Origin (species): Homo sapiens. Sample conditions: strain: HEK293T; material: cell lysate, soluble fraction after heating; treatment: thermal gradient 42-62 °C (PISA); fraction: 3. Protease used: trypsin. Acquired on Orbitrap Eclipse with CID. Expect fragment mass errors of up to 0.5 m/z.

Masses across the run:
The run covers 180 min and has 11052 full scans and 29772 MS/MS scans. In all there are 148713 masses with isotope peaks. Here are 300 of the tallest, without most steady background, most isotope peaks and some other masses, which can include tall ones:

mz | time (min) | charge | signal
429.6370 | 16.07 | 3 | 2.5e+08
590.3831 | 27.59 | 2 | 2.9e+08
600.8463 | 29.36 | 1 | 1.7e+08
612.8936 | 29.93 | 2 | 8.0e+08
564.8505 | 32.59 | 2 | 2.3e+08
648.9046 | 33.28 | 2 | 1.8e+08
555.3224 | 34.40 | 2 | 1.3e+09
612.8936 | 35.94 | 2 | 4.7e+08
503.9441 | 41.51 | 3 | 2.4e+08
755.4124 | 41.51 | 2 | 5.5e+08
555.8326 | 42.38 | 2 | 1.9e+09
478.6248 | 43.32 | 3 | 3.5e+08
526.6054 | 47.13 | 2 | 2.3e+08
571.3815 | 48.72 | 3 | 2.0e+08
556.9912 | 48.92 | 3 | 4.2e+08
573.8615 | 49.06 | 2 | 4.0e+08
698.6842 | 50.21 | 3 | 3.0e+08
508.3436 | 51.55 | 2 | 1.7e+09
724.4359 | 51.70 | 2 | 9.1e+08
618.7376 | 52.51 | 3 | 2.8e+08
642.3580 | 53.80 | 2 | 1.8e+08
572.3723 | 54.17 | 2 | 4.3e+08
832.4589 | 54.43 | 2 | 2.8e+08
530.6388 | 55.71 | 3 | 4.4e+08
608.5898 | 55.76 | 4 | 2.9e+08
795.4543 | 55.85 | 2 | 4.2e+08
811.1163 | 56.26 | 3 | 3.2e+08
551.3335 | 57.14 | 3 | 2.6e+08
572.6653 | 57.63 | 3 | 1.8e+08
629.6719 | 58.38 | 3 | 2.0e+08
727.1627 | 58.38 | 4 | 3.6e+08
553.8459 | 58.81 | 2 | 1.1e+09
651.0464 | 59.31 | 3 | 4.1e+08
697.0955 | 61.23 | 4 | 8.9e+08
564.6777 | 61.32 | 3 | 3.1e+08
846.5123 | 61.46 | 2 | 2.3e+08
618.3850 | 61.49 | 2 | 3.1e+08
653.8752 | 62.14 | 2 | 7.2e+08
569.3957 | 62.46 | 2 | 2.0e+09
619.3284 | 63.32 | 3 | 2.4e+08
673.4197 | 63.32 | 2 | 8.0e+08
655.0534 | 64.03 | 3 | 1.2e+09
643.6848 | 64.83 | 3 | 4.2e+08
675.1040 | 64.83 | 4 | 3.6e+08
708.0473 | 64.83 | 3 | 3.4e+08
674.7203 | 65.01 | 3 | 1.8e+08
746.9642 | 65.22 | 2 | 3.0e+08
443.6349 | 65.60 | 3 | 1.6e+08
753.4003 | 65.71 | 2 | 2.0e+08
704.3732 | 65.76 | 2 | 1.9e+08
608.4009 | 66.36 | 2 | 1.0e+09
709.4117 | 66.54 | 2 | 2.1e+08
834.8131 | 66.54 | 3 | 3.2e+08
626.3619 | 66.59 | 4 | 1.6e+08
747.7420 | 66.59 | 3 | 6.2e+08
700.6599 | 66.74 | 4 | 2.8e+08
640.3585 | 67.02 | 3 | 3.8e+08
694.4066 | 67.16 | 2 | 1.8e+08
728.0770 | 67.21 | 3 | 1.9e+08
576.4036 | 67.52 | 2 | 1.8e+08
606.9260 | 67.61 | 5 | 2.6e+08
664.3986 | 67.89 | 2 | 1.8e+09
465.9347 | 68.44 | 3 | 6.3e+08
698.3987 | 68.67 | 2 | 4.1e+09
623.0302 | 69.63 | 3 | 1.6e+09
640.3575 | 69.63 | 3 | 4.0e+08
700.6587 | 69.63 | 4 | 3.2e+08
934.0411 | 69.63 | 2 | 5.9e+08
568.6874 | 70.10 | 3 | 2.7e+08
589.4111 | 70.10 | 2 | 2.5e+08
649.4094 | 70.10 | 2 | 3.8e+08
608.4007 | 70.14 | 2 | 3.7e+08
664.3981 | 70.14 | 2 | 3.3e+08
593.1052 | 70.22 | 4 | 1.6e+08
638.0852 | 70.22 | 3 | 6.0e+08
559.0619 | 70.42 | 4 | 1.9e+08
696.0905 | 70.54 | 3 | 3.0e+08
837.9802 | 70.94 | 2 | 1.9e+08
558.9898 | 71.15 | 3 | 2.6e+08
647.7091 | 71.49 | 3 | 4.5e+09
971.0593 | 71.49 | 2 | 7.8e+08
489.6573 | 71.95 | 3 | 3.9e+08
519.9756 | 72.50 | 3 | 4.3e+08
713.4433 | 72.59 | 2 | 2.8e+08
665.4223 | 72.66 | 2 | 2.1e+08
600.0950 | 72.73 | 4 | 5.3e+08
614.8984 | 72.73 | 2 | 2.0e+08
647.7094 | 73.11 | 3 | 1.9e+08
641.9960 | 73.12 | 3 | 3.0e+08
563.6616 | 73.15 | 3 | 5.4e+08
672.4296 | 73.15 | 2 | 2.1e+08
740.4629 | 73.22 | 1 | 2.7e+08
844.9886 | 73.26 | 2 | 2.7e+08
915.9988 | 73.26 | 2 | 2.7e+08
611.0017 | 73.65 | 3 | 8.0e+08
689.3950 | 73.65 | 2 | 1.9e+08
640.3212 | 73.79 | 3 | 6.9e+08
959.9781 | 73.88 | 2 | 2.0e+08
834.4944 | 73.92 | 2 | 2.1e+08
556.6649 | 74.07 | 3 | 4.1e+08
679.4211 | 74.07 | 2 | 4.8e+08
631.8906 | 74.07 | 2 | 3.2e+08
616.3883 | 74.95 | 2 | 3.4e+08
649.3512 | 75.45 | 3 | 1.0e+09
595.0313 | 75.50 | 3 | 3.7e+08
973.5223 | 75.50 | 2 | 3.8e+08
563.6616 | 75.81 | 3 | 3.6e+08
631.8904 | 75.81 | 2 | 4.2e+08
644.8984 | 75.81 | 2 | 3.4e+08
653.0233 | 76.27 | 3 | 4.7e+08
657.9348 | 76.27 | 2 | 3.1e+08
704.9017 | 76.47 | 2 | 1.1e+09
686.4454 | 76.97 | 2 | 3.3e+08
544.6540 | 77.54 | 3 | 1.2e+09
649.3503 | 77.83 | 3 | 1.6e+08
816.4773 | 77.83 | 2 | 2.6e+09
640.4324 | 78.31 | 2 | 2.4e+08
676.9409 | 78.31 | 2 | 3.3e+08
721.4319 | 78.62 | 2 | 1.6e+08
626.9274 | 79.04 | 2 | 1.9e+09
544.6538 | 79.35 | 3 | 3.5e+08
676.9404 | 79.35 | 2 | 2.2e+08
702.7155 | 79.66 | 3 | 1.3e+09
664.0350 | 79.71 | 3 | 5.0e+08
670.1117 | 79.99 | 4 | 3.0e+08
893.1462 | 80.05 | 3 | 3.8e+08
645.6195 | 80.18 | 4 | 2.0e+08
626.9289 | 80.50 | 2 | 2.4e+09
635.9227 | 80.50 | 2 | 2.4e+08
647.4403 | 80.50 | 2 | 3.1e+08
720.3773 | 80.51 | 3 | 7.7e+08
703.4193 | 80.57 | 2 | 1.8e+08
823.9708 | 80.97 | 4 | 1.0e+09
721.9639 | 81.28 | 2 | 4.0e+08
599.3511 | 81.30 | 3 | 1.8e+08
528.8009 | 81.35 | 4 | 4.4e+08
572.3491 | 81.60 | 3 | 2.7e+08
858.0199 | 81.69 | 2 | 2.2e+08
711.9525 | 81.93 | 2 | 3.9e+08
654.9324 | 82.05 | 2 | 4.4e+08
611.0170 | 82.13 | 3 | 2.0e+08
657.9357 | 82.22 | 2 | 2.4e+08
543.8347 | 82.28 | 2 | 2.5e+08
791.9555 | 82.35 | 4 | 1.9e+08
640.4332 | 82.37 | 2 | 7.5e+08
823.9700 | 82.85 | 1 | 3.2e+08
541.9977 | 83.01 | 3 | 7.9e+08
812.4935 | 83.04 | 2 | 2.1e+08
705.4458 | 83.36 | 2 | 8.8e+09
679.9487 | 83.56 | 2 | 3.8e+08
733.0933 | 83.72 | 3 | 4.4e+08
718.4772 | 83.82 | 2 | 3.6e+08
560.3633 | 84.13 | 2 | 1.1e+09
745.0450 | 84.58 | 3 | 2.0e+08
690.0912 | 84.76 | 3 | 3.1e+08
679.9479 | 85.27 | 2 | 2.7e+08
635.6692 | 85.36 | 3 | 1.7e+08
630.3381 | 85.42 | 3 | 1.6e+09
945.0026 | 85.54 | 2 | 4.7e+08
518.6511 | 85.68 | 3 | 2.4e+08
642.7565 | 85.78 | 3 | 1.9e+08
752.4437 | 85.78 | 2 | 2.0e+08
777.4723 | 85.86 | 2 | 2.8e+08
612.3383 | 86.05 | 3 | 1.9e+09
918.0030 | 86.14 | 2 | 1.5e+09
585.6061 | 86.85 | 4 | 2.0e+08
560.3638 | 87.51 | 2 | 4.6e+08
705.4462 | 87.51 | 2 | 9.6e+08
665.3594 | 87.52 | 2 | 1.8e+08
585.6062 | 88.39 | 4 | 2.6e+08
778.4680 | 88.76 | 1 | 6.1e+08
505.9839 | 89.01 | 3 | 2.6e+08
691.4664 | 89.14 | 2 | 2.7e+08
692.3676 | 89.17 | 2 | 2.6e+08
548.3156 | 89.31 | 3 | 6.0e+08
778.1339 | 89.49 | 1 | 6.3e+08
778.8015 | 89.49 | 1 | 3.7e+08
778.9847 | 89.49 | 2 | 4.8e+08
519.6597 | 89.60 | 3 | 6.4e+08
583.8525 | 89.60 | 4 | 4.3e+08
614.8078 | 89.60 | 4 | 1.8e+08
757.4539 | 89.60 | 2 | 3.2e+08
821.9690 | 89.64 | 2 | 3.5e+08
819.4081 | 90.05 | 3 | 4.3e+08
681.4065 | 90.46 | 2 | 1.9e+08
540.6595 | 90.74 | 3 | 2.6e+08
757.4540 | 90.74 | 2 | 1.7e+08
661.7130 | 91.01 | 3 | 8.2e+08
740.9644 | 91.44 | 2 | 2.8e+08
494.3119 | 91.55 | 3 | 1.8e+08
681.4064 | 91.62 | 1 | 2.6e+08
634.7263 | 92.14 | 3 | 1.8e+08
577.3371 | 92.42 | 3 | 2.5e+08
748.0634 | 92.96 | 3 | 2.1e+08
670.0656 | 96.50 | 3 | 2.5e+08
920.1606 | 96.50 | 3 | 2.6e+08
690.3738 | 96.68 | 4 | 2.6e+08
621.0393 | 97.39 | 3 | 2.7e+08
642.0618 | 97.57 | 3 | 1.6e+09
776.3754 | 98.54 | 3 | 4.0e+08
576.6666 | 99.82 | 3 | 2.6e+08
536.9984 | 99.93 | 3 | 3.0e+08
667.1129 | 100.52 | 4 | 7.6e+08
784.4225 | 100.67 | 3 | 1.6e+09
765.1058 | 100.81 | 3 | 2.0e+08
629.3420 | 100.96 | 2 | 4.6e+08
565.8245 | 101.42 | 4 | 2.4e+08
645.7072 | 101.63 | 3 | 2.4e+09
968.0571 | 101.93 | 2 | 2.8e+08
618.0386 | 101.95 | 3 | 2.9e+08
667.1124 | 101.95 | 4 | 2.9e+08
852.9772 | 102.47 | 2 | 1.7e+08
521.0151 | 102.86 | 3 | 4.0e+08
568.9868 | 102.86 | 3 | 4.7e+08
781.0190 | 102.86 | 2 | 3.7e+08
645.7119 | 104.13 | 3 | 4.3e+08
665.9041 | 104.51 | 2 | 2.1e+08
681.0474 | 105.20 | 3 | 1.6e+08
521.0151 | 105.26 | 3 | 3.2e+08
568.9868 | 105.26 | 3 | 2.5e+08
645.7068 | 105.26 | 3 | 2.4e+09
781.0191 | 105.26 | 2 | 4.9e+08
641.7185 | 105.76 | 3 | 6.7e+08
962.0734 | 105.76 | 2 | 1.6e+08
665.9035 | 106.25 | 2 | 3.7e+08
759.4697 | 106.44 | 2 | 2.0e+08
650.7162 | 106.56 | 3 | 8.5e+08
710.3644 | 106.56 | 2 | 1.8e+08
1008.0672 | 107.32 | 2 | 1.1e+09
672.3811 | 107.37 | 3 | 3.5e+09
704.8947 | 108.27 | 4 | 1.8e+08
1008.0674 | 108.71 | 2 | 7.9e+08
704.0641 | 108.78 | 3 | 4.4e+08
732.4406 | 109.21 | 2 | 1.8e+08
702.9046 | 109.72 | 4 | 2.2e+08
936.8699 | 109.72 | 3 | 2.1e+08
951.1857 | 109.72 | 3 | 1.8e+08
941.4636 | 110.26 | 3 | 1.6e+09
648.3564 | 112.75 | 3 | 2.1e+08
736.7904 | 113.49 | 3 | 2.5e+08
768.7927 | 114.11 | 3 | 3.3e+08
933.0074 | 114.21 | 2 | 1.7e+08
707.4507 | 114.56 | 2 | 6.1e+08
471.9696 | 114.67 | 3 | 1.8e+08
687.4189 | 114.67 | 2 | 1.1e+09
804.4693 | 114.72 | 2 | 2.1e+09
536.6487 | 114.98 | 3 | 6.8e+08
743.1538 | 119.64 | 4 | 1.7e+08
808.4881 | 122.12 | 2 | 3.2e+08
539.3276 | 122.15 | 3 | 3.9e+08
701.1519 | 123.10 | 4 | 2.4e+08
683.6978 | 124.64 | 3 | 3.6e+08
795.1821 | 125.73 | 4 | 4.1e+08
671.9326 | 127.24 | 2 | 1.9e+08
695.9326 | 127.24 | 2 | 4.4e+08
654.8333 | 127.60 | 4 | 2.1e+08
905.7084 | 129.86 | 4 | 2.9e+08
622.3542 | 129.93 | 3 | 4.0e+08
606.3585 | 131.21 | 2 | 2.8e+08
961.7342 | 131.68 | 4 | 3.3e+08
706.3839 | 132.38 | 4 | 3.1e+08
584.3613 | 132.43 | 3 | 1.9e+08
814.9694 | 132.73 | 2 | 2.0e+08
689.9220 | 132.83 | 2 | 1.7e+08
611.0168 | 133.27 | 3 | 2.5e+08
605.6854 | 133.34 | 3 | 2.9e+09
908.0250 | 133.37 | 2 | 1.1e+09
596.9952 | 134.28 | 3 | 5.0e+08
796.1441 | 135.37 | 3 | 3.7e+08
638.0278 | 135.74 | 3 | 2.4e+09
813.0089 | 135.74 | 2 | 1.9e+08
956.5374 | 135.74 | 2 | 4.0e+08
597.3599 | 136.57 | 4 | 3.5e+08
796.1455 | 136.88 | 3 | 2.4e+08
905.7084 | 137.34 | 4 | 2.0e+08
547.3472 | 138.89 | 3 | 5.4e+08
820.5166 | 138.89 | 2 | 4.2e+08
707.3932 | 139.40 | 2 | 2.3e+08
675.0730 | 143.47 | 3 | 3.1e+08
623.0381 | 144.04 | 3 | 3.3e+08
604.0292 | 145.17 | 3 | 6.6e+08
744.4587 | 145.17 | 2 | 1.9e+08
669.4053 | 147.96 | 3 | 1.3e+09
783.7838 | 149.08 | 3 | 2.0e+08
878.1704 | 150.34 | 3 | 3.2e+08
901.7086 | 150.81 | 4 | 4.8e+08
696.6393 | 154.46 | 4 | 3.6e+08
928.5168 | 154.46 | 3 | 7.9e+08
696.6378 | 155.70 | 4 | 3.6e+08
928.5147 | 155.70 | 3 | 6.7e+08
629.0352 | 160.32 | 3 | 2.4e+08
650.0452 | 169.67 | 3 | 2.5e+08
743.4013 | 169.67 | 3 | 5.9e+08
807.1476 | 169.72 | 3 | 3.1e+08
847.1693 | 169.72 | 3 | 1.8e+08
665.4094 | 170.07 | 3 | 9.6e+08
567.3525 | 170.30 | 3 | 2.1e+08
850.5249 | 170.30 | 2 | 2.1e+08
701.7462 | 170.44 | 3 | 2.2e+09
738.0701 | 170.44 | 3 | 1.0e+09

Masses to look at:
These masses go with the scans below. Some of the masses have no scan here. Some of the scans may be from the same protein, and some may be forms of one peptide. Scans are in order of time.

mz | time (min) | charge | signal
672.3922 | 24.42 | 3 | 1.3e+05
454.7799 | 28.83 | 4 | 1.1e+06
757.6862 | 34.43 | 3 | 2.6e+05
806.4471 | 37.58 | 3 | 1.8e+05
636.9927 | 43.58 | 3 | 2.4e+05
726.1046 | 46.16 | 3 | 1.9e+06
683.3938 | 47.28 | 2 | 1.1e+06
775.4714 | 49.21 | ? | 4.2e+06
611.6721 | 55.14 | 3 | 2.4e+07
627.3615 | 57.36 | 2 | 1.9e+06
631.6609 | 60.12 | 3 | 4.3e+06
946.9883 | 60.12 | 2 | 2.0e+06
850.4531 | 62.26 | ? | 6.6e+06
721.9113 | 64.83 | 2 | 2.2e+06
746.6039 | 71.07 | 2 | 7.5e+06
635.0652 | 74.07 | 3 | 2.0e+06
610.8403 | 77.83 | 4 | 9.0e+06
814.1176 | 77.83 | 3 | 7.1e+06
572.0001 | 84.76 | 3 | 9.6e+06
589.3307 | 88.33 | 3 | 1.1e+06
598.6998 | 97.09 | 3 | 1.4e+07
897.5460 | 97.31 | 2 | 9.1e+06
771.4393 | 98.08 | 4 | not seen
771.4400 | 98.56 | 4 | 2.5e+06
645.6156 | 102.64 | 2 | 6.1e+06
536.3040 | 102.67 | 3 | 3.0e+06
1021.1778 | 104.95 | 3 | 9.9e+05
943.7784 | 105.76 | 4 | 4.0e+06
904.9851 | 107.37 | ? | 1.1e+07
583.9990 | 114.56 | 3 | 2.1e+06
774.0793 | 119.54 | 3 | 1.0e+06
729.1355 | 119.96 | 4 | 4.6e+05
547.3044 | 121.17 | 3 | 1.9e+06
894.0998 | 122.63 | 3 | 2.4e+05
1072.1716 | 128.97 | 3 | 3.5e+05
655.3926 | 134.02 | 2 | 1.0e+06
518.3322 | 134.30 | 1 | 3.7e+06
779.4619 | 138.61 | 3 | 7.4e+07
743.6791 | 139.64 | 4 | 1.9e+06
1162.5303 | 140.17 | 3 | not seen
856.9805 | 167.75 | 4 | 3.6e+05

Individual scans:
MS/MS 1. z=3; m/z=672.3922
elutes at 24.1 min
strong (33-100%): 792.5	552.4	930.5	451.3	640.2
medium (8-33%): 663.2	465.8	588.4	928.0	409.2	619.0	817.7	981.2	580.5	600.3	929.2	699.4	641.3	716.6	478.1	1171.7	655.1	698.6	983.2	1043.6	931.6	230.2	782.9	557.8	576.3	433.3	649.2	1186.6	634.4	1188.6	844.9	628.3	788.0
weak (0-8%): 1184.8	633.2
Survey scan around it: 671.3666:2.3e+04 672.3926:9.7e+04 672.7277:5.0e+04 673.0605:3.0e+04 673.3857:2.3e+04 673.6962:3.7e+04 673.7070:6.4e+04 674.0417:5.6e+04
Rank 1: (+304.21)-QQQQLLQQQHK(+304.21)
Probability: 85%
Next best: (+304.21)-QQQQLIQQQHK(+304.21) (15%)
The I/L forms fit the peaks equally well.
Marked peaks, assuming the first: 930.5: b5; 451.3: y1; 465.8: b5^2+; 588.4: y2; 600.3: y7^2+; 699.4: y3-NH3; 716.6: y3; 1171.7: b7; 1043.6: b6; 931.6: b5 13C; 782.9: b10^2+; 433.3: b1

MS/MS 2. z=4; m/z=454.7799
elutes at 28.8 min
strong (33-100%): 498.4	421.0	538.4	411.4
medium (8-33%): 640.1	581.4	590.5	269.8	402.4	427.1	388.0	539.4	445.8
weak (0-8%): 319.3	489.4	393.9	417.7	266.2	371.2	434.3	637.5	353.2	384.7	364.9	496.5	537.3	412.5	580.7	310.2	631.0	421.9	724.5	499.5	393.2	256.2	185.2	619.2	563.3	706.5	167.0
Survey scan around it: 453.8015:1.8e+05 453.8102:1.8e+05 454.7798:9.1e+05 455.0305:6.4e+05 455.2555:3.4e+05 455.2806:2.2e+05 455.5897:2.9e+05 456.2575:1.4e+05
Rank 1: (+304.21)-EEK(+304.21)PSVSK(+304.21)
Probability: 99%
Marked peaks: 498.4: b3^2+; 538.4: y2; 411.4: y5^2+; 640.1: b6^2+; 581.4: b5-H2O^2+; 590.5: b5^2+; 269.8: y2^2+; 402.4: y5-H2O^2+; 539.4: y2 13C; 319.3: y3^2+; 637.5: y3

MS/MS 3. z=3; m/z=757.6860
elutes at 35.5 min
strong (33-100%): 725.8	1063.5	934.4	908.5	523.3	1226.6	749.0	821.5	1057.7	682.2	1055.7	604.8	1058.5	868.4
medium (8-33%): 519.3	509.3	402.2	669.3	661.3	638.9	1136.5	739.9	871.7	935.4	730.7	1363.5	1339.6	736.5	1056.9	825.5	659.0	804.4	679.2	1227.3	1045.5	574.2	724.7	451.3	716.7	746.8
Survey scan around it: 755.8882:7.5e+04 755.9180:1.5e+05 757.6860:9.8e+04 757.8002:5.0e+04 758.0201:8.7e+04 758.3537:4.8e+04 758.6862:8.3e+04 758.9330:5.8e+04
Rank 1: (+304.21)-VDC(+57.02)TQHYELC(+57.02)SGN(+0.98)QVR
Probability: 98%
Marked peaks: 725.8: b9^2+; 1063.5: y9; 934.4: y8 or y15^2+; 908.5: b5; 523.3: b6^2+ or y9-H2O^2+; 1226.6: y10; 821.5: y7; 682.2: y11^2+; 604.8: b7^2+; 519.3: b2; 402.2: y3; 669.3: b8^2+; 661.3: y6; 1363.5: y11; 804.4: y7-NH3; 679.2: b3; 1045.5: b6 or y9-H2O; 574.2: y5; 746.8: y12^2+

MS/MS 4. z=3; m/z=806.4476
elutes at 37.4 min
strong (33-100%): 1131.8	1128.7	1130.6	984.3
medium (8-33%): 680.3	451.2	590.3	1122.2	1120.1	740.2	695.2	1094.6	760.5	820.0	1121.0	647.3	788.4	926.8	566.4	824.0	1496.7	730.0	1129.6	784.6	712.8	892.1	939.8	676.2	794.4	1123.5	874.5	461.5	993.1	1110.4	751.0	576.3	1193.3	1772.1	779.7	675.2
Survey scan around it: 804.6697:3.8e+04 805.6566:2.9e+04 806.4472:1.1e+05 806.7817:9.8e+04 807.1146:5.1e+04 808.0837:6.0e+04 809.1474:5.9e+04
Rank 1: (+304.21)-ALK(+304.21)EEGNQC(+57.02)VNDK(+304.21)
Probability: 99%
Marked peaks: 984.3: b12^2+; 680.3: y3; 451.2: y1; 590.3: b5^2+; 740.2: b8^2+; 820.0: b9^2+; 926.8: b11^2+; 566.4: y2; 1496.7: y10; 676.2: b7^2+; 461.5: b3^2+ or a2; 779.7: y4

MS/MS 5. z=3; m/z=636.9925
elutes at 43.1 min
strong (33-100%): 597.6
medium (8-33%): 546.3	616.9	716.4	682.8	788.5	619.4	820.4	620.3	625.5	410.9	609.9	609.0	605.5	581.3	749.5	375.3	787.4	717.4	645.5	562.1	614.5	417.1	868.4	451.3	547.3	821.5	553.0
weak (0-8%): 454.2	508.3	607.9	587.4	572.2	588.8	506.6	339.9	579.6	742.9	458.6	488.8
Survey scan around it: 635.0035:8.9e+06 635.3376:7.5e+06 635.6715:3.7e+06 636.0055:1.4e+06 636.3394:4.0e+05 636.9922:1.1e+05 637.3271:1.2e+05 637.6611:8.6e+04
Rank 1: (+304.21)-M(+15.99)EPAASSQAAVEELR
Probability: 99%
Marked peaks: 597.6: b9^2+; 546.3: y4; 716.4: y6; 820.4: b5; 581.3: b2; 749.5: b4; 787.4: y7; 717.4: y6 13C; 645.5: y5; 547.3: y4 13C; 821.5: b5 13C; 553.0: b8-H2O^2+; 488.8: b7-H2O^2+

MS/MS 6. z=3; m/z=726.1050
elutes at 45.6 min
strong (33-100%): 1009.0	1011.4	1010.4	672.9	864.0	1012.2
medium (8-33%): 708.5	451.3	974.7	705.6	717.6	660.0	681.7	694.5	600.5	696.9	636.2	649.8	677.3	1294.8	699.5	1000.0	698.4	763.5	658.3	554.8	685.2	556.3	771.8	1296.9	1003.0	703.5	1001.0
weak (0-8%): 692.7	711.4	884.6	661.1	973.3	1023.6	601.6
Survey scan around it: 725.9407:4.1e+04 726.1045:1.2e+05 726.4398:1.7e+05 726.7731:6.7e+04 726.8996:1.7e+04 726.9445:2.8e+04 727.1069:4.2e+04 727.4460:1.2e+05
Rank 1: (+304.21)-TTEVGSVSEVK(+304.21)K(+304.21)
Probability: 90%
Marked peaks: 864.0: b11^2+; 451.3: y1; 717.6: b4-H2O; 636.2: b3; 649.8: y6^2+; 556.3: y4^2+

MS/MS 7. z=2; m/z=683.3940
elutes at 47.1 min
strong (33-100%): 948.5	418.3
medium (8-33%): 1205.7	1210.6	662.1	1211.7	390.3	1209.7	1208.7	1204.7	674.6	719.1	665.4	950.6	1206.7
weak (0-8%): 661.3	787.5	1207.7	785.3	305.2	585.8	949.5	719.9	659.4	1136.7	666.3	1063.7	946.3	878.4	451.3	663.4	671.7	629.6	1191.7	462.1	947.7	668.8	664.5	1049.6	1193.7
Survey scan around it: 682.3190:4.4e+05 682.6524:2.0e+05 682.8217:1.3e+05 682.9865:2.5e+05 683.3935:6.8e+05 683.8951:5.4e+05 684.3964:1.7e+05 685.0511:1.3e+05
Rank 1: (+304.21)-LPSGQYLQR
Probability: 99%
Marked peaks: 948.5: y8; 418.3: b1; 390.3: a1; 674.6: precursor-H2O^2+; 950.6: b6; 787.5: b5; 949.5: y8 13C; 659.4: b4; 1063.7: b7; 1191.7: b8

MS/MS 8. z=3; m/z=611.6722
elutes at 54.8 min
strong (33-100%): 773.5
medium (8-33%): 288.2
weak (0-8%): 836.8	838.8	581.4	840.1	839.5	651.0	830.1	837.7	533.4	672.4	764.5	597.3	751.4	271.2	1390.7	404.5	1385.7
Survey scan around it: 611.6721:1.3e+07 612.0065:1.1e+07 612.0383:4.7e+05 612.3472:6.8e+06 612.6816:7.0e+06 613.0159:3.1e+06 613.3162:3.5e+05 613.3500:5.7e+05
Rank 1: (+304.21)-VETLREEAPTDLR
Probability: 90%
Marked peaks: 773.5: b11^2+; 288.2: y2; 581.4: b7^2+; 651.0: y11^2+; 830.1: b12^2+; 533.4: b2; 672.4: y6

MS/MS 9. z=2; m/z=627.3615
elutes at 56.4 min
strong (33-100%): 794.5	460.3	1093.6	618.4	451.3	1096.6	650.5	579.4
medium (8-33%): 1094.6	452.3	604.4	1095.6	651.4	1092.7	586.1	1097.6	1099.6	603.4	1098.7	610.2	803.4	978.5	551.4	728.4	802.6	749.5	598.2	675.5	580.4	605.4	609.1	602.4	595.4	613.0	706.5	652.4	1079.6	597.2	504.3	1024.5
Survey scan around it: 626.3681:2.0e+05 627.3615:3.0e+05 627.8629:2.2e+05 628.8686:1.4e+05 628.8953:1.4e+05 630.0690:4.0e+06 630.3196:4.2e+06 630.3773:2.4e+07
Rank 1: (+304.21)-FVQDATIR
Probability: 35%
Next best: none of these (65%)
Marked peaks: 794.5: b4; 460.3: y4; 618.4: precursor-H2O^2+; 551.4: b2; 802.6: y7; 1079.6: b7

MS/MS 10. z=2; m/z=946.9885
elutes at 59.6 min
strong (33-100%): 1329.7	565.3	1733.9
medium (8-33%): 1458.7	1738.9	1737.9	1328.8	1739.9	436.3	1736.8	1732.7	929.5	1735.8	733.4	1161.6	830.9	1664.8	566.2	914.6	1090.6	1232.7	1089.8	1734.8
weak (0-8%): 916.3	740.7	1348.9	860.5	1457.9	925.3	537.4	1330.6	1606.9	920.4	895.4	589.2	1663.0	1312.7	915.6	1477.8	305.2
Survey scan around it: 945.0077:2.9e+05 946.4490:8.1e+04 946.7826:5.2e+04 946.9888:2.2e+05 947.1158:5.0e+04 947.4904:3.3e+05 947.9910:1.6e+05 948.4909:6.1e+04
Rank 1: (+304.21)-MEPAASSQAAVEELR
Probability: 90%
Marked peaks: 1329.7: b11-H2O; 565.3: b2; 1458.7: b12-H2O; 1328.8: y13; 436.3: b1; 733.4: b4; 566.2: b2 13C; 1089.8: y10; 1457.9: y14; 537.4: a2

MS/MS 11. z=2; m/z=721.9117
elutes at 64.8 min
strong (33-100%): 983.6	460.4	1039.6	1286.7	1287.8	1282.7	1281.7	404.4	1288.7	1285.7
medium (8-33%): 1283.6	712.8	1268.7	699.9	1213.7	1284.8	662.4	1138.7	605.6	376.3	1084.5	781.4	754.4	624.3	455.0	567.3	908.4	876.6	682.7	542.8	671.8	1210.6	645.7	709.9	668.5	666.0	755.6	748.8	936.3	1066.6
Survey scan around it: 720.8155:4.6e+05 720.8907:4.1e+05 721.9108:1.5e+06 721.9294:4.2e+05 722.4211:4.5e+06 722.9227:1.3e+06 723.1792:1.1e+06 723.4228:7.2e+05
Rank 1: (+304.21)-VYTISDTIAR
Probability: 99%
Marked peaks: 983.6: b6; 460.4: y4; 1039.6: y9; 404.4: b1; 712.8: precursor-H2O^2+; 1268.7: b9; 662.4: y6; 376.3: a1; 1084.5: b7; 781.4: b4; 567.3: b2; 876.6: y8; 668.5: b3; 1066.6: b7-H2O

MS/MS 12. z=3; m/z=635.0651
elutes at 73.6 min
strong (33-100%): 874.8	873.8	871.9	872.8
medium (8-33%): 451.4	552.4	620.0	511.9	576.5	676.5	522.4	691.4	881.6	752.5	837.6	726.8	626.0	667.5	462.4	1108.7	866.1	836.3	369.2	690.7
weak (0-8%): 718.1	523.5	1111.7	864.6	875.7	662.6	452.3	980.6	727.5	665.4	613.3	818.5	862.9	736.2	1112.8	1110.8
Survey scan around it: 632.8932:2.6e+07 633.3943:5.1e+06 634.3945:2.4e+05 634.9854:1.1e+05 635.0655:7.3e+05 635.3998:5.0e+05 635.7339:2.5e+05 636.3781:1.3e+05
Rank 1: (+304.21)-K(+304.21)WVESITK(+304.21)
Probability: 99%
Marked peaks: 451.4: y1; 552.4: y2; 620.0: b5^2+; 511.9: b3^2+; 576.5: b4^2+; 676.5: b6^2+; 881.6: y5; 752.5: y4; 667.5: b6-H2O^2+; 462.4: b2^2+; 369.2: b1^2+; 718.1: b7-H2O^2+; 864.6: y5-NH3; 452.3: y1 13C; 980.6: y6; 665.4: y3

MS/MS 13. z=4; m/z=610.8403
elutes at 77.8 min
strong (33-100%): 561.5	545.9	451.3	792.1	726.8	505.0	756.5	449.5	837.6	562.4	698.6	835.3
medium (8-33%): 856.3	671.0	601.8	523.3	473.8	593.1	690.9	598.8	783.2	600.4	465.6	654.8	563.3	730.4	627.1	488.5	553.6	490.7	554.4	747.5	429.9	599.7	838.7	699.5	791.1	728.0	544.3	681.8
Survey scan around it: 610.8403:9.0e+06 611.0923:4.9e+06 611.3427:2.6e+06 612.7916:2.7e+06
Rank 1: (+304.21)-GLSPAQADSQFLENAK(+304.21)R
Probability: 90%
Marked peaks: 792.1: y11^2+; 505.0: y10^3+; 756.5: y10^2+; 856.3: y12^2+; 730.4: b5; 544.3: b3-H2O

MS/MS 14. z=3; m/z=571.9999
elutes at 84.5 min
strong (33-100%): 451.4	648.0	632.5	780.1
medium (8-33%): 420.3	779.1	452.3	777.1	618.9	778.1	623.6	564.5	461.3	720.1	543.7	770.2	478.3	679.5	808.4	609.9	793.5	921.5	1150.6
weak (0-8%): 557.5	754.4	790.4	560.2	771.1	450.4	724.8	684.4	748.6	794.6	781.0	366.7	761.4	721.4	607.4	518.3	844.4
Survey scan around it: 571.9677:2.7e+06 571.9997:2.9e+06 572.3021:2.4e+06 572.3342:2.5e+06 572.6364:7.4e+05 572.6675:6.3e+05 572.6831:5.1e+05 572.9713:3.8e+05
Rank 1: (+304.21)-SLTDSLNDIK(+304.21)
Probability: 95%
Marked peaks: 451.4: y1; 632.5: b9^2+; 452.3: y1 13C; 623.6: b9-H2O^2+; 564.5: y2; 461.3: b6^2+; 679.5: y3; 808.4: b5; 793.5: y4; 921.5: b6; 1150.6: b8; 790.4: b5-H2O; 794.6: y4 13C; 721.4: b4; 518.3: b7^2+

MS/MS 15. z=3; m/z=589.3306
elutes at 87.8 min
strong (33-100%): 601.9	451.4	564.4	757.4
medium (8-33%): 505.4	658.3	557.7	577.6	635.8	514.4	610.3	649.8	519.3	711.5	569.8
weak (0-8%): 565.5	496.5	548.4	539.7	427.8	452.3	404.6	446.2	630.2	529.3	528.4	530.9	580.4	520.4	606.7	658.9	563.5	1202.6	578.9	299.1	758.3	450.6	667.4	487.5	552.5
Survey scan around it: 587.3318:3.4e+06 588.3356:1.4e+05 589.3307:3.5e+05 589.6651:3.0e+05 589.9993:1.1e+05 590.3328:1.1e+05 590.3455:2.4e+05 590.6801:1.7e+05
Rank 1: (+304.21)-TGM(+15.99)FPSNFIK(+304.21)
Probability: 99%
Marked peaks: 601.9: b8^2+; 451.4: y1; 564.4: y2; 757.4: b4; 505.4: y6^2+; 658.3: b9^2+; 610.3: b3; 649.8: b9-H2O^2+ or b9-NH3^2+; 519.3: b7-H2O^2+; 711.5: y3; 569.8: y7-H2O^2+; 565.5: y2 13C; 427.8: b5^2+; 452.3: y1 13C; 528.4: b7^2+; 1202.6: b8; 578.9: y7^2+; 758.3: b4 13C

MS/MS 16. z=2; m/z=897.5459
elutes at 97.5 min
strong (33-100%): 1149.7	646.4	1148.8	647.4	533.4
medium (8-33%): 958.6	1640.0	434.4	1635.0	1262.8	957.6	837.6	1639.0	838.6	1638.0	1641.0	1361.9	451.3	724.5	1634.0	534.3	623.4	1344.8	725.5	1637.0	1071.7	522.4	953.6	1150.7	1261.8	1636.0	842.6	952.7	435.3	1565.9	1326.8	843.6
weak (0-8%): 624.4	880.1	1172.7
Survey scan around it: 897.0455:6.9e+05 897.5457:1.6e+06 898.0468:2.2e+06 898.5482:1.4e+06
Rank 1: (+304.21)-EVLPVDITTAK(+304.21)
Probability: 99%
Marked peaks: 646.4: b3; 1148.8: y8; 533.4: b2; 434.4: b1; 957.6: b6; 837.6: y5; 451.3: y1; 724.5: y4; 534.3: b2 13C; 623.4: y3; 522.4: y2; 1261.8: y9; 842.6: b5; 952.7: y6; 435.3: b1 13C; 624.4: y3 13C

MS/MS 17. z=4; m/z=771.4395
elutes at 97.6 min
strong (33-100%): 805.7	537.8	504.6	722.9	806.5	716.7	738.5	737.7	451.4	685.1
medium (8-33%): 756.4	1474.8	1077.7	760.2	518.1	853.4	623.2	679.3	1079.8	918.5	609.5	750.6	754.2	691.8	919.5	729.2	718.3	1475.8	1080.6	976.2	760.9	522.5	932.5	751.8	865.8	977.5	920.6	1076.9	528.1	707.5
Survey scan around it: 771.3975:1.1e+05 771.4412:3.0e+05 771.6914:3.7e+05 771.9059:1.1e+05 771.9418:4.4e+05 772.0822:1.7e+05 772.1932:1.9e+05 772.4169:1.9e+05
Rank 1: (+304.21)-APEK(+304.21)PLHEVPSGNSLLSSETILR
Probability: 99%
Marked peaks: 805.7: b9^2+ or y7; 737.7: y14^2+; 685.1: b14^3+; 756.4: b8^2+; 760.2: b16^3+; 518.1: b4^2+; 623.2: b6^2+; 918.5: y8; 691.8: b7^2+; 718.3: y6

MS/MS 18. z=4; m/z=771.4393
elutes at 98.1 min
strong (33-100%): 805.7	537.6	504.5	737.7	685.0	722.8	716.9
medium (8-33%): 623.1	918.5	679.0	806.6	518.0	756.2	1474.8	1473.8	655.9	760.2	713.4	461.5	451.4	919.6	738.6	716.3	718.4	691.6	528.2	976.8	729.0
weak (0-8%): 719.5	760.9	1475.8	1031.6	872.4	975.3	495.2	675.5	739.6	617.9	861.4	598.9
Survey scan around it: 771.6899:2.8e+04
Same precursor as scan 17 and at about the same time. Recurring here: that scan's b6^2+, b7^2+, b8^2+, b14^3+, b16^3+, y6, y8 and y14^2+.
Rank 1: (+304.21)-APEK(+304.21)PLHEVPSGNSLLSSETILR
Probability: 99%
Marked peaks: 805.7: b9^2+ or y7; 737.7: y14^2+; 685.0: b14^3+; 722.8: b15^3+; 623.1: b6^2+; 918.5: y8; 518.0: b4^2+; 756.2: b8^2+; 1474.8: y14 13C; 1473.8: y14; 655.9: b13^3+; 760.2: b16^3+; 919.6: y8 13C; 718.4: y6; 691.6: b7^2+; 976.8: y18^2+; 1031.6: y9; 617.9: b12^3+; 861.4: b19^3+; 598.9: b11^3+

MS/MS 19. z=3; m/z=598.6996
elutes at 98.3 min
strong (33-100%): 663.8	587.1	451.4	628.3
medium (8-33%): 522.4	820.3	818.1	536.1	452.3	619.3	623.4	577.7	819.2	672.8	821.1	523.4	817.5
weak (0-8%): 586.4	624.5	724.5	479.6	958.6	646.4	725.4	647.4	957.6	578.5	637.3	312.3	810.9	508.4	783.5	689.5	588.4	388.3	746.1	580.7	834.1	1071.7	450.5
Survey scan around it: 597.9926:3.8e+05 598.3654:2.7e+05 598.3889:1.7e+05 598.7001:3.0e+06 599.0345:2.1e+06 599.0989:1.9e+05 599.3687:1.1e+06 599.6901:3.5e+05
Same neutral mass as scan 16, at another charge. The peaks in common include that scan's b3, b6, y1, y2, y3 and y4.
Rank 1: (+304.21)-EVLPVDITTAK(+304.21)
Probability: 99%
Marked peaks: 451.4: y1; 522.4: y2; 536.1: b7^2+; 452.3: y1 13C; 623.4: y3; 523.4: y2 13C; 586.4: b8^2+; 624.5: y3 13C; 724.5: y4; 646.4: b3; 957.6: b6; 312.3: y3^2+

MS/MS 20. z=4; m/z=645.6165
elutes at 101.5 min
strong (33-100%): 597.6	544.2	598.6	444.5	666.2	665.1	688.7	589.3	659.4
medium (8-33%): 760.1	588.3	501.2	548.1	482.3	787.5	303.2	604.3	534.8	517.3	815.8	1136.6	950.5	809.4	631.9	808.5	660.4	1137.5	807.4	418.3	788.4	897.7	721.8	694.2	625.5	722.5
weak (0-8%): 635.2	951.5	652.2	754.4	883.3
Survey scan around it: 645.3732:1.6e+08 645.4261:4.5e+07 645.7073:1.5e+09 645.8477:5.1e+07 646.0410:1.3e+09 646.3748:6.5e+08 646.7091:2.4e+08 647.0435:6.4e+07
Rank 1: unknown

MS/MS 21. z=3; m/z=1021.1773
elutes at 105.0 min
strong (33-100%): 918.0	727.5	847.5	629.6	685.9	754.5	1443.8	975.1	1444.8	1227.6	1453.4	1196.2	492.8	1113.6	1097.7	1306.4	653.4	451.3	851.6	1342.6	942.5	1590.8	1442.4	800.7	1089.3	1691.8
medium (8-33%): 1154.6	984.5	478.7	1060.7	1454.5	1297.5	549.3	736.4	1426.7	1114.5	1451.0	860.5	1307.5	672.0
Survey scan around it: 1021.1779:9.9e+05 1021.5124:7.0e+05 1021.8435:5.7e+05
Rank 1: (+304.21)-TVINDHIC(+57.02)LTFTDNGNGMTSDK(+304.21)
Probability: 99%
Marked peaks: 918.0: b13^2+; 847.5: b5; 629.6: b8^2+; 685.9: b9^2+; 754.5: y4; 1443.8: y11; 975.1: b14^2+; 1444.8: y11 13C; 1227.6: y9; 1196.2: b19-H2O^2+; 492.8: b6^2+; 1113.6: y8; 1097.7: b7; 1306.4: b21^2+; 653.4: y3; 451.3: y1; 851.6: b12-H2O^2+; 1342.6: y10; 942.5: y6; 1590.8: y12; 1089.3: b17^2+; 1691.8: y13; 1154.6: b18^2+; 984.5: b6; 1060.7: b16^2+; 1297.5: b21-H2O^2+ or b21-NH3^2+; 549.3: y2-NH3 or b7^2+; 736.4: y4-H2O or b10^2+; 1426.7: y11-NH3; 1114.5: y8 13C; 860.5: b12^2+; 672.0: y10^2+

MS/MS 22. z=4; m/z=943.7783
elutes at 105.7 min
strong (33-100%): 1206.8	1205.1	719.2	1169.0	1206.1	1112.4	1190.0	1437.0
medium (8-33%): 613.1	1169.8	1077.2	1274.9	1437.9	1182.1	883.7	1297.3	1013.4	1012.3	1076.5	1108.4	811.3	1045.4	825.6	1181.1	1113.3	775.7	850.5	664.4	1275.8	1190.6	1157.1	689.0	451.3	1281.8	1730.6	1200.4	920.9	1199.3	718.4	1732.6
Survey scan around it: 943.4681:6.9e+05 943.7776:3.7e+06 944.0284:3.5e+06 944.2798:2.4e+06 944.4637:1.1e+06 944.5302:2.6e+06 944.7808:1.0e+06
Rank 1: (+304.21)-TEEWYGTQYK(+304.21)QEAIPDEVIK(+304.21)K(+304.21)
Probability: 99%
Marked peaks: 1206.8: y5-H2O; 719.2: y7^2+; 1169.0: b14^2+; 1112.4: b13^2+; 1437.0: y7; 613.1: y5^2+; 1274.9: b16^2+; 1437.9: y7 13C; 883.7: y2; 1013.4: b5; 1012.3: b11^2+; 1076.5: b12^2+; 1108.4: b20^3+; 811.3: y9^2+; 825.6: y13^3+; 775.7: y8^2+; 850.5: b4; 664.4: b3; 451.3: y1; 1281.8: b8-H2O; 920.9: y16^3+

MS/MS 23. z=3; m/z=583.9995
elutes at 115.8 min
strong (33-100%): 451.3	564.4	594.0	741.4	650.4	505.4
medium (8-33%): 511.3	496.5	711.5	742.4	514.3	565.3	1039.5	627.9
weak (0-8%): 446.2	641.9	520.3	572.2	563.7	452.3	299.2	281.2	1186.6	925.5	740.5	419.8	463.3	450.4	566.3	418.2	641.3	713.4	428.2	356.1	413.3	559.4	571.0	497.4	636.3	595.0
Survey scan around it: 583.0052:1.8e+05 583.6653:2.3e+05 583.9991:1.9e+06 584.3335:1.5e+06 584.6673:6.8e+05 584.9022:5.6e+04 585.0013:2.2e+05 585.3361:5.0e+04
Compared with scan 15, the neutral mass is about 15.99 Da lighter. Shared peaks include scan 15's y1, y2, y3 and y6^2+. Shifted by that mass, divided by the ion's charge: that scan's b4 to 741.4, b5^2+ to 419.8, b7^2+ to 520.3, b8 to 1186.6, b8^2+ to 594.0.
Rank 1: (+304.21)-TGMFPSNFIK(+304.21)
Probability: 99%
Marked peaks: 451.3: y1; 564.4: y2; 594.0: b8^2+; 741.4: b4; 650.4: b9^2+; 505.4: y6^2+; 511.3: b7-H2O^2+; 496.5: y6-H2O^2+; 711.5: y3; 742.4: b4 13C; 565.3: y2 13C; 1039.5: b7; 520.3: b7^2+; 452.3: y1 13C; 1186.6: b8; 925.5: b6; 419.8: b5^2+; 713.4: a4; 413.3: y4^2+

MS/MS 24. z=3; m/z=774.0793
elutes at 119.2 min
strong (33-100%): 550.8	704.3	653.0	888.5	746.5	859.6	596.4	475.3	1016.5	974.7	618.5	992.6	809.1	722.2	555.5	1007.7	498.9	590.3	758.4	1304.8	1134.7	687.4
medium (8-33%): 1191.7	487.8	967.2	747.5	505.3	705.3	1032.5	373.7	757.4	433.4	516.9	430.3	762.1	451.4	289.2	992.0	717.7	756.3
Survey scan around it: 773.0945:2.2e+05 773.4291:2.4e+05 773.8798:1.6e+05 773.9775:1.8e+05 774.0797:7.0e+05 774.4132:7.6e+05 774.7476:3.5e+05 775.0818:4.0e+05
Rank 1: (+304.21)-TVLQIDC(+57.02)GLQLANDSVNR
Probability: 99%
Marked peaks: 704.3: y6; 653.0: b9^2+; 888.5: y8; 746.5: b4; 859.6: b5; 475.3: y4; 1016.5: y9 or b16^2+; 974.7: b6; 618.5: b3; 809.1: b12^2+; 1007.7: b16-H2O^2+; 590.3: y5; 1304.8: b9; 1134.7: b7; 687.4: y6-NH3; 1191.7: b8; 487.8: b6^2+; 967.2: b15^2+; 747.5: b4 13C; 505.3: b2; 705.3: y6 13C; 373.7: b4^2+; 757.4: y7-H2O; 430.3: b5^2+; 289.2: y2

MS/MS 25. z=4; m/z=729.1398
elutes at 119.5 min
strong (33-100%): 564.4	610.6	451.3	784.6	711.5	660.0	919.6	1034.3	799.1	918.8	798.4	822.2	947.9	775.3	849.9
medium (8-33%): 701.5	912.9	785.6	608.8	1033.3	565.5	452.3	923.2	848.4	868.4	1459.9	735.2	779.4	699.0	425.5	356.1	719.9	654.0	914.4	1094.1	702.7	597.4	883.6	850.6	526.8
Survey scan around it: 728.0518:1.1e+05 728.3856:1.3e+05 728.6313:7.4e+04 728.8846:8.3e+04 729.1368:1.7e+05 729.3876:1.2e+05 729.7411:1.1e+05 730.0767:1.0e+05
Rank 1: (+304.21)-YELSASNFELHVAQGDHFIK(+304.21)
Probability: 99%
Marked peaks: 564.4: y2; 610.6: y8^2+; 451.3: y1; 711.5: y3; 660.0: y9^2+; 798.4: b11^2+; 947.9: b14^2+; 849.9: y12^2+; 608.8: b8^2+; 1033.3: b16^2+; 565.5: y2 13C; 452.3: y1 13C; 923.2: y13^2+; 848.4: y4 or b12^2+; 868.4: b5; 735.2: b17^3+; 779.4: b4-H2O; 356.1: y3^2+ or b3^2+; 654.0: y14^3+; 597.4: b2; 883.6: b13^2+; 850.6: b5-H2O

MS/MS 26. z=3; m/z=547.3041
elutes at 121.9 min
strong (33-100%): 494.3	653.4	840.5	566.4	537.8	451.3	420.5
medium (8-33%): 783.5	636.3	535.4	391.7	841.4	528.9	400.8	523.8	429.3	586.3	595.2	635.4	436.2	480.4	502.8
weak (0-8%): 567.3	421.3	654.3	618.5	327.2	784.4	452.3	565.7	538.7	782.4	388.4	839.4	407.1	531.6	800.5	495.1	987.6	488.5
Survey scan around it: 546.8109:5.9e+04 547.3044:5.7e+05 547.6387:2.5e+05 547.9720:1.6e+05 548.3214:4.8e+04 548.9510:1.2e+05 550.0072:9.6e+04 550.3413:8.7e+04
Rank 1: (+304.21)-MLSFGFSDK(+304.21)
Probability: 99%
Marked peaks: 494.3: b6^2+; 653.4: y3; 840.5: b5; 566.4: y2; 537.8: b7^2+; 451.3: y1; 420.5: b5^2+ or y5-H2O^2+; 783.5: b4; 636.3: b3; 841.4: b5 13C; 528.9: b7-H2O^2+; 400.8: y4^2+; 429.3: y5^2+; 586.3: b8-H2O^2+; 595.2: b8^2+; 635.4: y3-H2O; 436.2: b1; 502.8: y6^2+; 567.3: y2 13C; 654.3: y3 13C; 618.5: b3-H2O; 327.2: y3^2+; 784.4: b4 13C; 452.3: y1 13C; 839.4: y5-H2O; 800.5: y4; 987.6: b6

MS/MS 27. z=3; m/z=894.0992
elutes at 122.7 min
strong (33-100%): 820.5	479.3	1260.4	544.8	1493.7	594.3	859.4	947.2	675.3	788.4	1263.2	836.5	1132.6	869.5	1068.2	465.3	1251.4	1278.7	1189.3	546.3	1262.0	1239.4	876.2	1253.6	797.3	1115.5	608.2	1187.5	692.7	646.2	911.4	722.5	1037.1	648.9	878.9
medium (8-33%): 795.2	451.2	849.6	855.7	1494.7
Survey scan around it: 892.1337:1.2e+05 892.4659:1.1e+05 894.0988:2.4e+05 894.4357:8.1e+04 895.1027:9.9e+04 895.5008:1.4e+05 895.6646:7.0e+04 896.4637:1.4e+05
Rank 1: (+304.21)-SESPDHMVSQYQQALEEIER
Probability: 99%
Marked peaks: 820.5: b5; 479.3: b6^2+; 544.8: b7^2+; 1493.7: y12; 594.3: b8^2+; 859.4: y7; 947.2: b14^2+; 675.3: y5; 788.4: y6; 1132.6: b17^2+; 1068.2: b16^2+; 1278.7: y10; 1189.3: b18^2+; 546.3: y4; 1253.6: b19^2+; 797.3: y13^2+; 1115.5: y9; 608.2: b3; 1187.5: b8; 911.4: b13^2+; 1037.1: y17^2+; 1494.7: y12 13C

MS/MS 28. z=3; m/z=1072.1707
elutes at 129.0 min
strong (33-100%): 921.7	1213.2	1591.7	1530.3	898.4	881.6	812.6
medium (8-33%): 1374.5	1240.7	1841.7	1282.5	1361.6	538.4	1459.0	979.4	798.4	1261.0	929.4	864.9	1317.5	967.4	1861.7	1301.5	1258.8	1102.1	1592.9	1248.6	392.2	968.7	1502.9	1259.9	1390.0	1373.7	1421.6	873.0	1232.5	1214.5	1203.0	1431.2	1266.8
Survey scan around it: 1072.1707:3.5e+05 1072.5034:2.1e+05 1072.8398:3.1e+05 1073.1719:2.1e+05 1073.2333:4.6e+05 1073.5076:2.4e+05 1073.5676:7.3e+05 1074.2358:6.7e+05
Rank 1: (+304.21)-SYEDQLSMMSDHLC(+57.02)SMNETLSK(+304.21)
Probability: 99%
Marked peaks: 921.7: b13^2+; 1591.7: b11; 881.6: y5; 812.6: y11^2+; 1240.7: b8-H2O; 1841.7: b13; 1282.5: b19^2+; 1361.6: a9; 538.4: y2; 979.4: y14^2+; 864.9: b12^2+; 1258.8: b8; 392.2: b1; 1259.9: b8 13C; 1373.7: y9; 1232.5: b18^2+

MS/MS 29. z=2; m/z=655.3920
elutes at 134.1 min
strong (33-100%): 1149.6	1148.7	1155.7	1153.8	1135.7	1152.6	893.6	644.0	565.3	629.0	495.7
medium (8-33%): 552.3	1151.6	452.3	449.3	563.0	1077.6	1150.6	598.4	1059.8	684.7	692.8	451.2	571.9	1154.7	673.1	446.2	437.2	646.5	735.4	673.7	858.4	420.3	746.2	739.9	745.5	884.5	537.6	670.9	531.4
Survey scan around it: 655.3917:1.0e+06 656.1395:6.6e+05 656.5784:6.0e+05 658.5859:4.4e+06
Rank 1: (+304.21)-FLSQLLER
Probability: 55%
Next best: none of these (45%)
Marked peaks: 1135.7: b7; 893.6: b5; 565.3: b2; 452.3: b1; 646.5: precursor-H2O^2+; 858.4: y7; 745.5: y6; 537.6: a2

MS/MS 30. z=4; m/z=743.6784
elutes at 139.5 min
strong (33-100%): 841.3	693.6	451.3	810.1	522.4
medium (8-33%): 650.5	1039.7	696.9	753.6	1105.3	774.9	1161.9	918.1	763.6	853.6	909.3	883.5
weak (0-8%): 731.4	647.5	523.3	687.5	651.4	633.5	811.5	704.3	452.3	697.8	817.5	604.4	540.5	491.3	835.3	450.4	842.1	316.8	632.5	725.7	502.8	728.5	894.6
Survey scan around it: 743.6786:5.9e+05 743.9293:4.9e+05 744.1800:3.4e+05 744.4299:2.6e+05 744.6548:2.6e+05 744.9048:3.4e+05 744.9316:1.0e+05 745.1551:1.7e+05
Rank 1: (+304.21)-K(+304.21)AQEVEVLLSENEMLQAK(+304.21)
Probability: 99%
Marked peaks: 451.3: y1; 810.1: b9^2+; 522.4: y2; 650.5: y3; 1039.7: b13^2+; 696.9: b7^2+; 753.6: b8^2+; 1105.3: b14^2+; 1161.9: b15^2+; 918.1: b11^2+; 763.6: y4; 853.6: b10^2+; 909.3: b11-H2O^2+; 647.5: b6^2+; 523.3: y2 13C; 651.4: y3 13C; 633.5: y3-NH3; 452.3: y1 13C; 632.5: y3-H2O; 894.6: y5

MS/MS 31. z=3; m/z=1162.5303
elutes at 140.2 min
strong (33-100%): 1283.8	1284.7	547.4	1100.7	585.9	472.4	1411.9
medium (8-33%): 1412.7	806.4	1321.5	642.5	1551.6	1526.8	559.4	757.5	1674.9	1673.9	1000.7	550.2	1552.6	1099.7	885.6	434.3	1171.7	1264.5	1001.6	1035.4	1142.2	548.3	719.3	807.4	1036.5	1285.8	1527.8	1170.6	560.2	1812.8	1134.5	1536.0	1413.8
Rank 1: (+304.21)-EIPIQDVAIQDFTC(+57.02)DDGNDDNSC(+57.02)SPLSR
Probability: 99%
Marked peaks: 1283.8: b9 or b20^2+; 547.4: b2; 585.9: b8^2+; 472.4: y4; 1411.9: b10; 1412.7: b10 13C; 806.4: y7; 1321.5: y12; 642.5: b9^2+; 1551.6: y14; 1526.8: y27^2+ or b11; 559.4: y5; 757.5: b4; 1674.9: b12 13C; 1673.9: b12; 1000.7: b6; 1552.6: y14 13C; 1099.7: b7; 885.6: b5; 434.3: b1; 1264.5: y11; 1001.6: b6 13C; 1035.4: y9; 548.3: b2 13C; 719.3: y6; 807.4: y7 13C; 1170.6: b8; 1812.8: y16

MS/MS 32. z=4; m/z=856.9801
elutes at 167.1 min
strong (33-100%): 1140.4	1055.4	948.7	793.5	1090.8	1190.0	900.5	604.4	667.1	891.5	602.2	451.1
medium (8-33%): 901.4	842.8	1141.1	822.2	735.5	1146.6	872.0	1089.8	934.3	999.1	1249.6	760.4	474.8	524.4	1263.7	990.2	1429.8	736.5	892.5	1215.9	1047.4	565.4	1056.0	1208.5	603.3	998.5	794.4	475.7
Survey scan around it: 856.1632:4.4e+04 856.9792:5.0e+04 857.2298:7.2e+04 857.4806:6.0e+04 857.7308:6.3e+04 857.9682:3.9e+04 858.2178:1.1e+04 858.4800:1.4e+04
Rank 1: (+304.21)-ANNMGVGVVGIIEC(+57.02)NFLK(+304.21)PTHNK(+304.21)
Probability: 99%
Marked peaks: 1140.4: y14^2+; 1055.4: y12^2+; 793.5: y15^3+; 1190.0: y15^2+; 900.5: y5; 604.4: b3; 667.1: y6^2+; 891.5: b6; 451.1: y5^2+ or y1; 901.4: y5 13C; 735.5: b4; 1146.6: b9; 934.3: y10^2+; 474.8: b7^2+; 524.4: b8^2+; 1263.7: b18^2+; 1429.8: b12; 892.5: b6 13C; 1047.4: b8 or b17^2+; 565.4: y2; 998.5: y11^2+

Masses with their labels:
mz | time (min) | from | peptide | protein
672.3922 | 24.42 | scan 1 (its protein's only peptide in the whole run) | (+304.21)-QQQQLLQQQHK(+304.21) | SOX5 (or a close relative) (rests on one peptide)
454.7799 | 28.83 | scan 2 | (+304.21)-EEK(+304.21)PSVSK(+304.21) | EPB41L2
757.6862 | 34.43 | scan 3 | (+304.21)-VDC(+57.02)TQHYELC(+57.02)SGN(+0.98)QVR | TXNDC5
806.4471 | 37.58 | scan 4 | (+304.21)-ALK(+304.21)EEGNQC(+57.02)VNDK(+304.21) | SPAG1
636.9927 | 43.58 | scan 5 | (+304.21)-M(+15.99)EPAASSQAAVEELR | SH3KBP1
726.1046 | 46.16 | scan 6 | (+304.21)-TTEVGSVSEVK(+304.21)K(+304.21) | EPB41L2
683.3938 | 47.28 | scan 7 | (+304.21)-LPSGQYLQR | LARS2
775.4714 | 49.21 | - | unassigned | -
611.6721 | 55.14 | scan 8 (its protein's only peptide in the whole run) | (+304.21)-VETLREEAPTDLR | BSDC1 (rests on one peptide)
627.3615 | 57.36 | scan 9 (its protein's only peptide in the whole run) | (+304.21)-FVQDATIR (only a guess) | SCLT1, if the peptide is right (rests on one peptide)
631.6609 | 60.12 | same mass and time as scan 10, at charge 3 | (+304.21)-MEPAASSQAAVEELR | SH3KBP1
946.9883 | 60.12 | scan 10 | (+304.21)-MEPAASSQAAVEELR | SH3KBP1
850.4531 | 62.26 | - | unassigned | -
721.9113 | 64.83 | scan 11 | (+304.21)-VYTISDTIAR | LARS2
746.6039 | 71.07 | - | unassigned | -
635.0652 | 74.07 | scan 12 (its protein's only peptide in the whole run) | (+304.21)-K(+304.21)WVESITK(+304.21) | SOS1 (rests on one peptide)
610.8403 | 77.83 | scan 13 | (+304.21)-GLSPAQADSQFLENAK(+304.21)R | EPB41L2
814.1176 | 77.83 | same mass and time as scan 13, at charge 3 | (+304.21)-GLSPAQADSQFLENAK(+304.21)R | EPB41L2
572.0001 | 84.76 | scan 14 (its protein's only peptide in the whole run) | (+304.21)-SLTDSLNDIK(+304.21) | LIN9 (rests on one peptide)
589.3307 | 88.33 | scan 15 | (+304.21)-TGM(+15.99)FPSNFIK(+304.21) | SH3KBP1
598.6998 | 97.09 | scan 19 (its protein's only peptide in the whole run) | (+304.21)-EVLPVDITTAK(+304.21) | SPDL1 (rests on one peptide)
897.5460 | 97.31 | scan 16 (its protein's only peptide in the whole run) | (+304.21)-EVLPVDITTAK(+304.21) | SPDL1 (rests on one peptide)
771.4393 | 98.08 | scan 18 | (+304.21)-APEK(+304.21)PLHEVPSGNSLLSSETILR | SH3KBP1
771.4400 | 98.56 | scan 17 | (+304.21)-APEK(+304.21)PLHEVPSGNSLLSSETILR | SH3KBP1
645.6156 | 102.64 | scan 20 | unassigned | -
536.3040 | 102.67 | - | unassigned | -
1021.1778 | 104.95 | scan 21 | (+304.21)-TVINDHIC(+57.02)LTFTDNGNGMTSDK(+304.21) | MORC3
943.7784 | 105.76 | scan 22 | (+304.21)-TEEWYGTQYK(+304.21)QEAIPDEVIK(+304.21)K(+304.21) | IDE
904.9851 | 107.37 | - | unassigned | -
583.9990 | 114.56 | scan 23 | (+304.21)-TGMFPSNFIK(+304.21) | SH3KBP1
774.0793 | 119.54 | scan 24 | (+304.21)-TVLQIDC(+57.02)GLQLANDSVNR | SPAG1
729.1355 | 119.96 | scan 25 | (+304.21)-YELSASNFELHVAQGDHFIK(+304.21) | TXNDC5
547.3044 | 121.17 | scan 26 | (+304.21)-MLSFGFSDK(+304.21) | MORC3
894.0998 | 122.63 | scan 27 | (+304.21)-SESPDHMVSQYQQALEEIER | MORC3
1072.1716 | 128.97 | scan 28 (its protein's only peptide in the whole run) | (+304.21)-SYEDQLSMMSDHLC(+57.02)SMNETLSK(+304.21) | PPP1R21 (rests on one peptide)
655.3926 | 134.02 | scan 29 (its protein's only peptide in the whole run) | (+304.21)-FLSQLLER (uncertain) | ARHGEF2, if the peptide is right (rests on one peptide)
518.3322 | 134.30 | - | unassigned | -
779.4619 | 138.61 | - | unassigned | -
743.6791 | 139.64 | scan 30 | (+304.21)-K(+304.21)AQEVEVLLSENEMLQAK(+304.21) | GRIPAP1
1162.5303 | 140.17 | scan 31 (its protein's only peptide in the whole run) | (+304.21)-EIPIQDVAIQDFTC(+57.02)DDGNDDNSC(+57.02)SPLSR | SLIT2 (rests on one peptide)
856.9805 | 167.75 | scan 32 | (+304.21)-ANNMGVGVVGIIEC(+57.02)NFLK(+304.21)PTHNK(+304.21) | MORC3

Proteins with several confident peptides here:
- Scans 2, 6 and 13: 3 peptides of Band 4.1-like protein 2 (EPB41L2, O43491). These scans cover residues 2-13, 145-152 and 384-400 of its 1005 residues.
- Scans 3 and 25: 2 peptides of Thioredoxin domain-containing protein 5 (TXNDC5, Q8NBS9). These scans cover residues 192-211 and 245-260 of its 432 residues.
- Scans 4 and 24: 2 peptides of Sperm-associated antigen 1 (SPAG1, Q07617). These scans cover residues 546-563 and 625-637 of its 926 residues.
- Scans 5, 10, 15, 17, 18 and 23: 3 peptides of SH3 domain-containing kinase-binding protein 1 (SH3KBP1, Q96B97). These scans cover residues 69-91, 144-153 and 599-613 of its 665 residues.
- Scans 7 and 11: 2 peptides of Leucine--tRNA ligase, mitochondrial (LARS2, Q15031). These scans cover residues 104-113 and 606-614 of its 903 residues.
- Scans 21, 26, 27 and 32: 4 peptides of MORC family CW-type zinc finger protein 3 (MORC3, Q14149). These scans cover residues 55-76, 80-88, 336-358 and 763-782 of its 939 residues.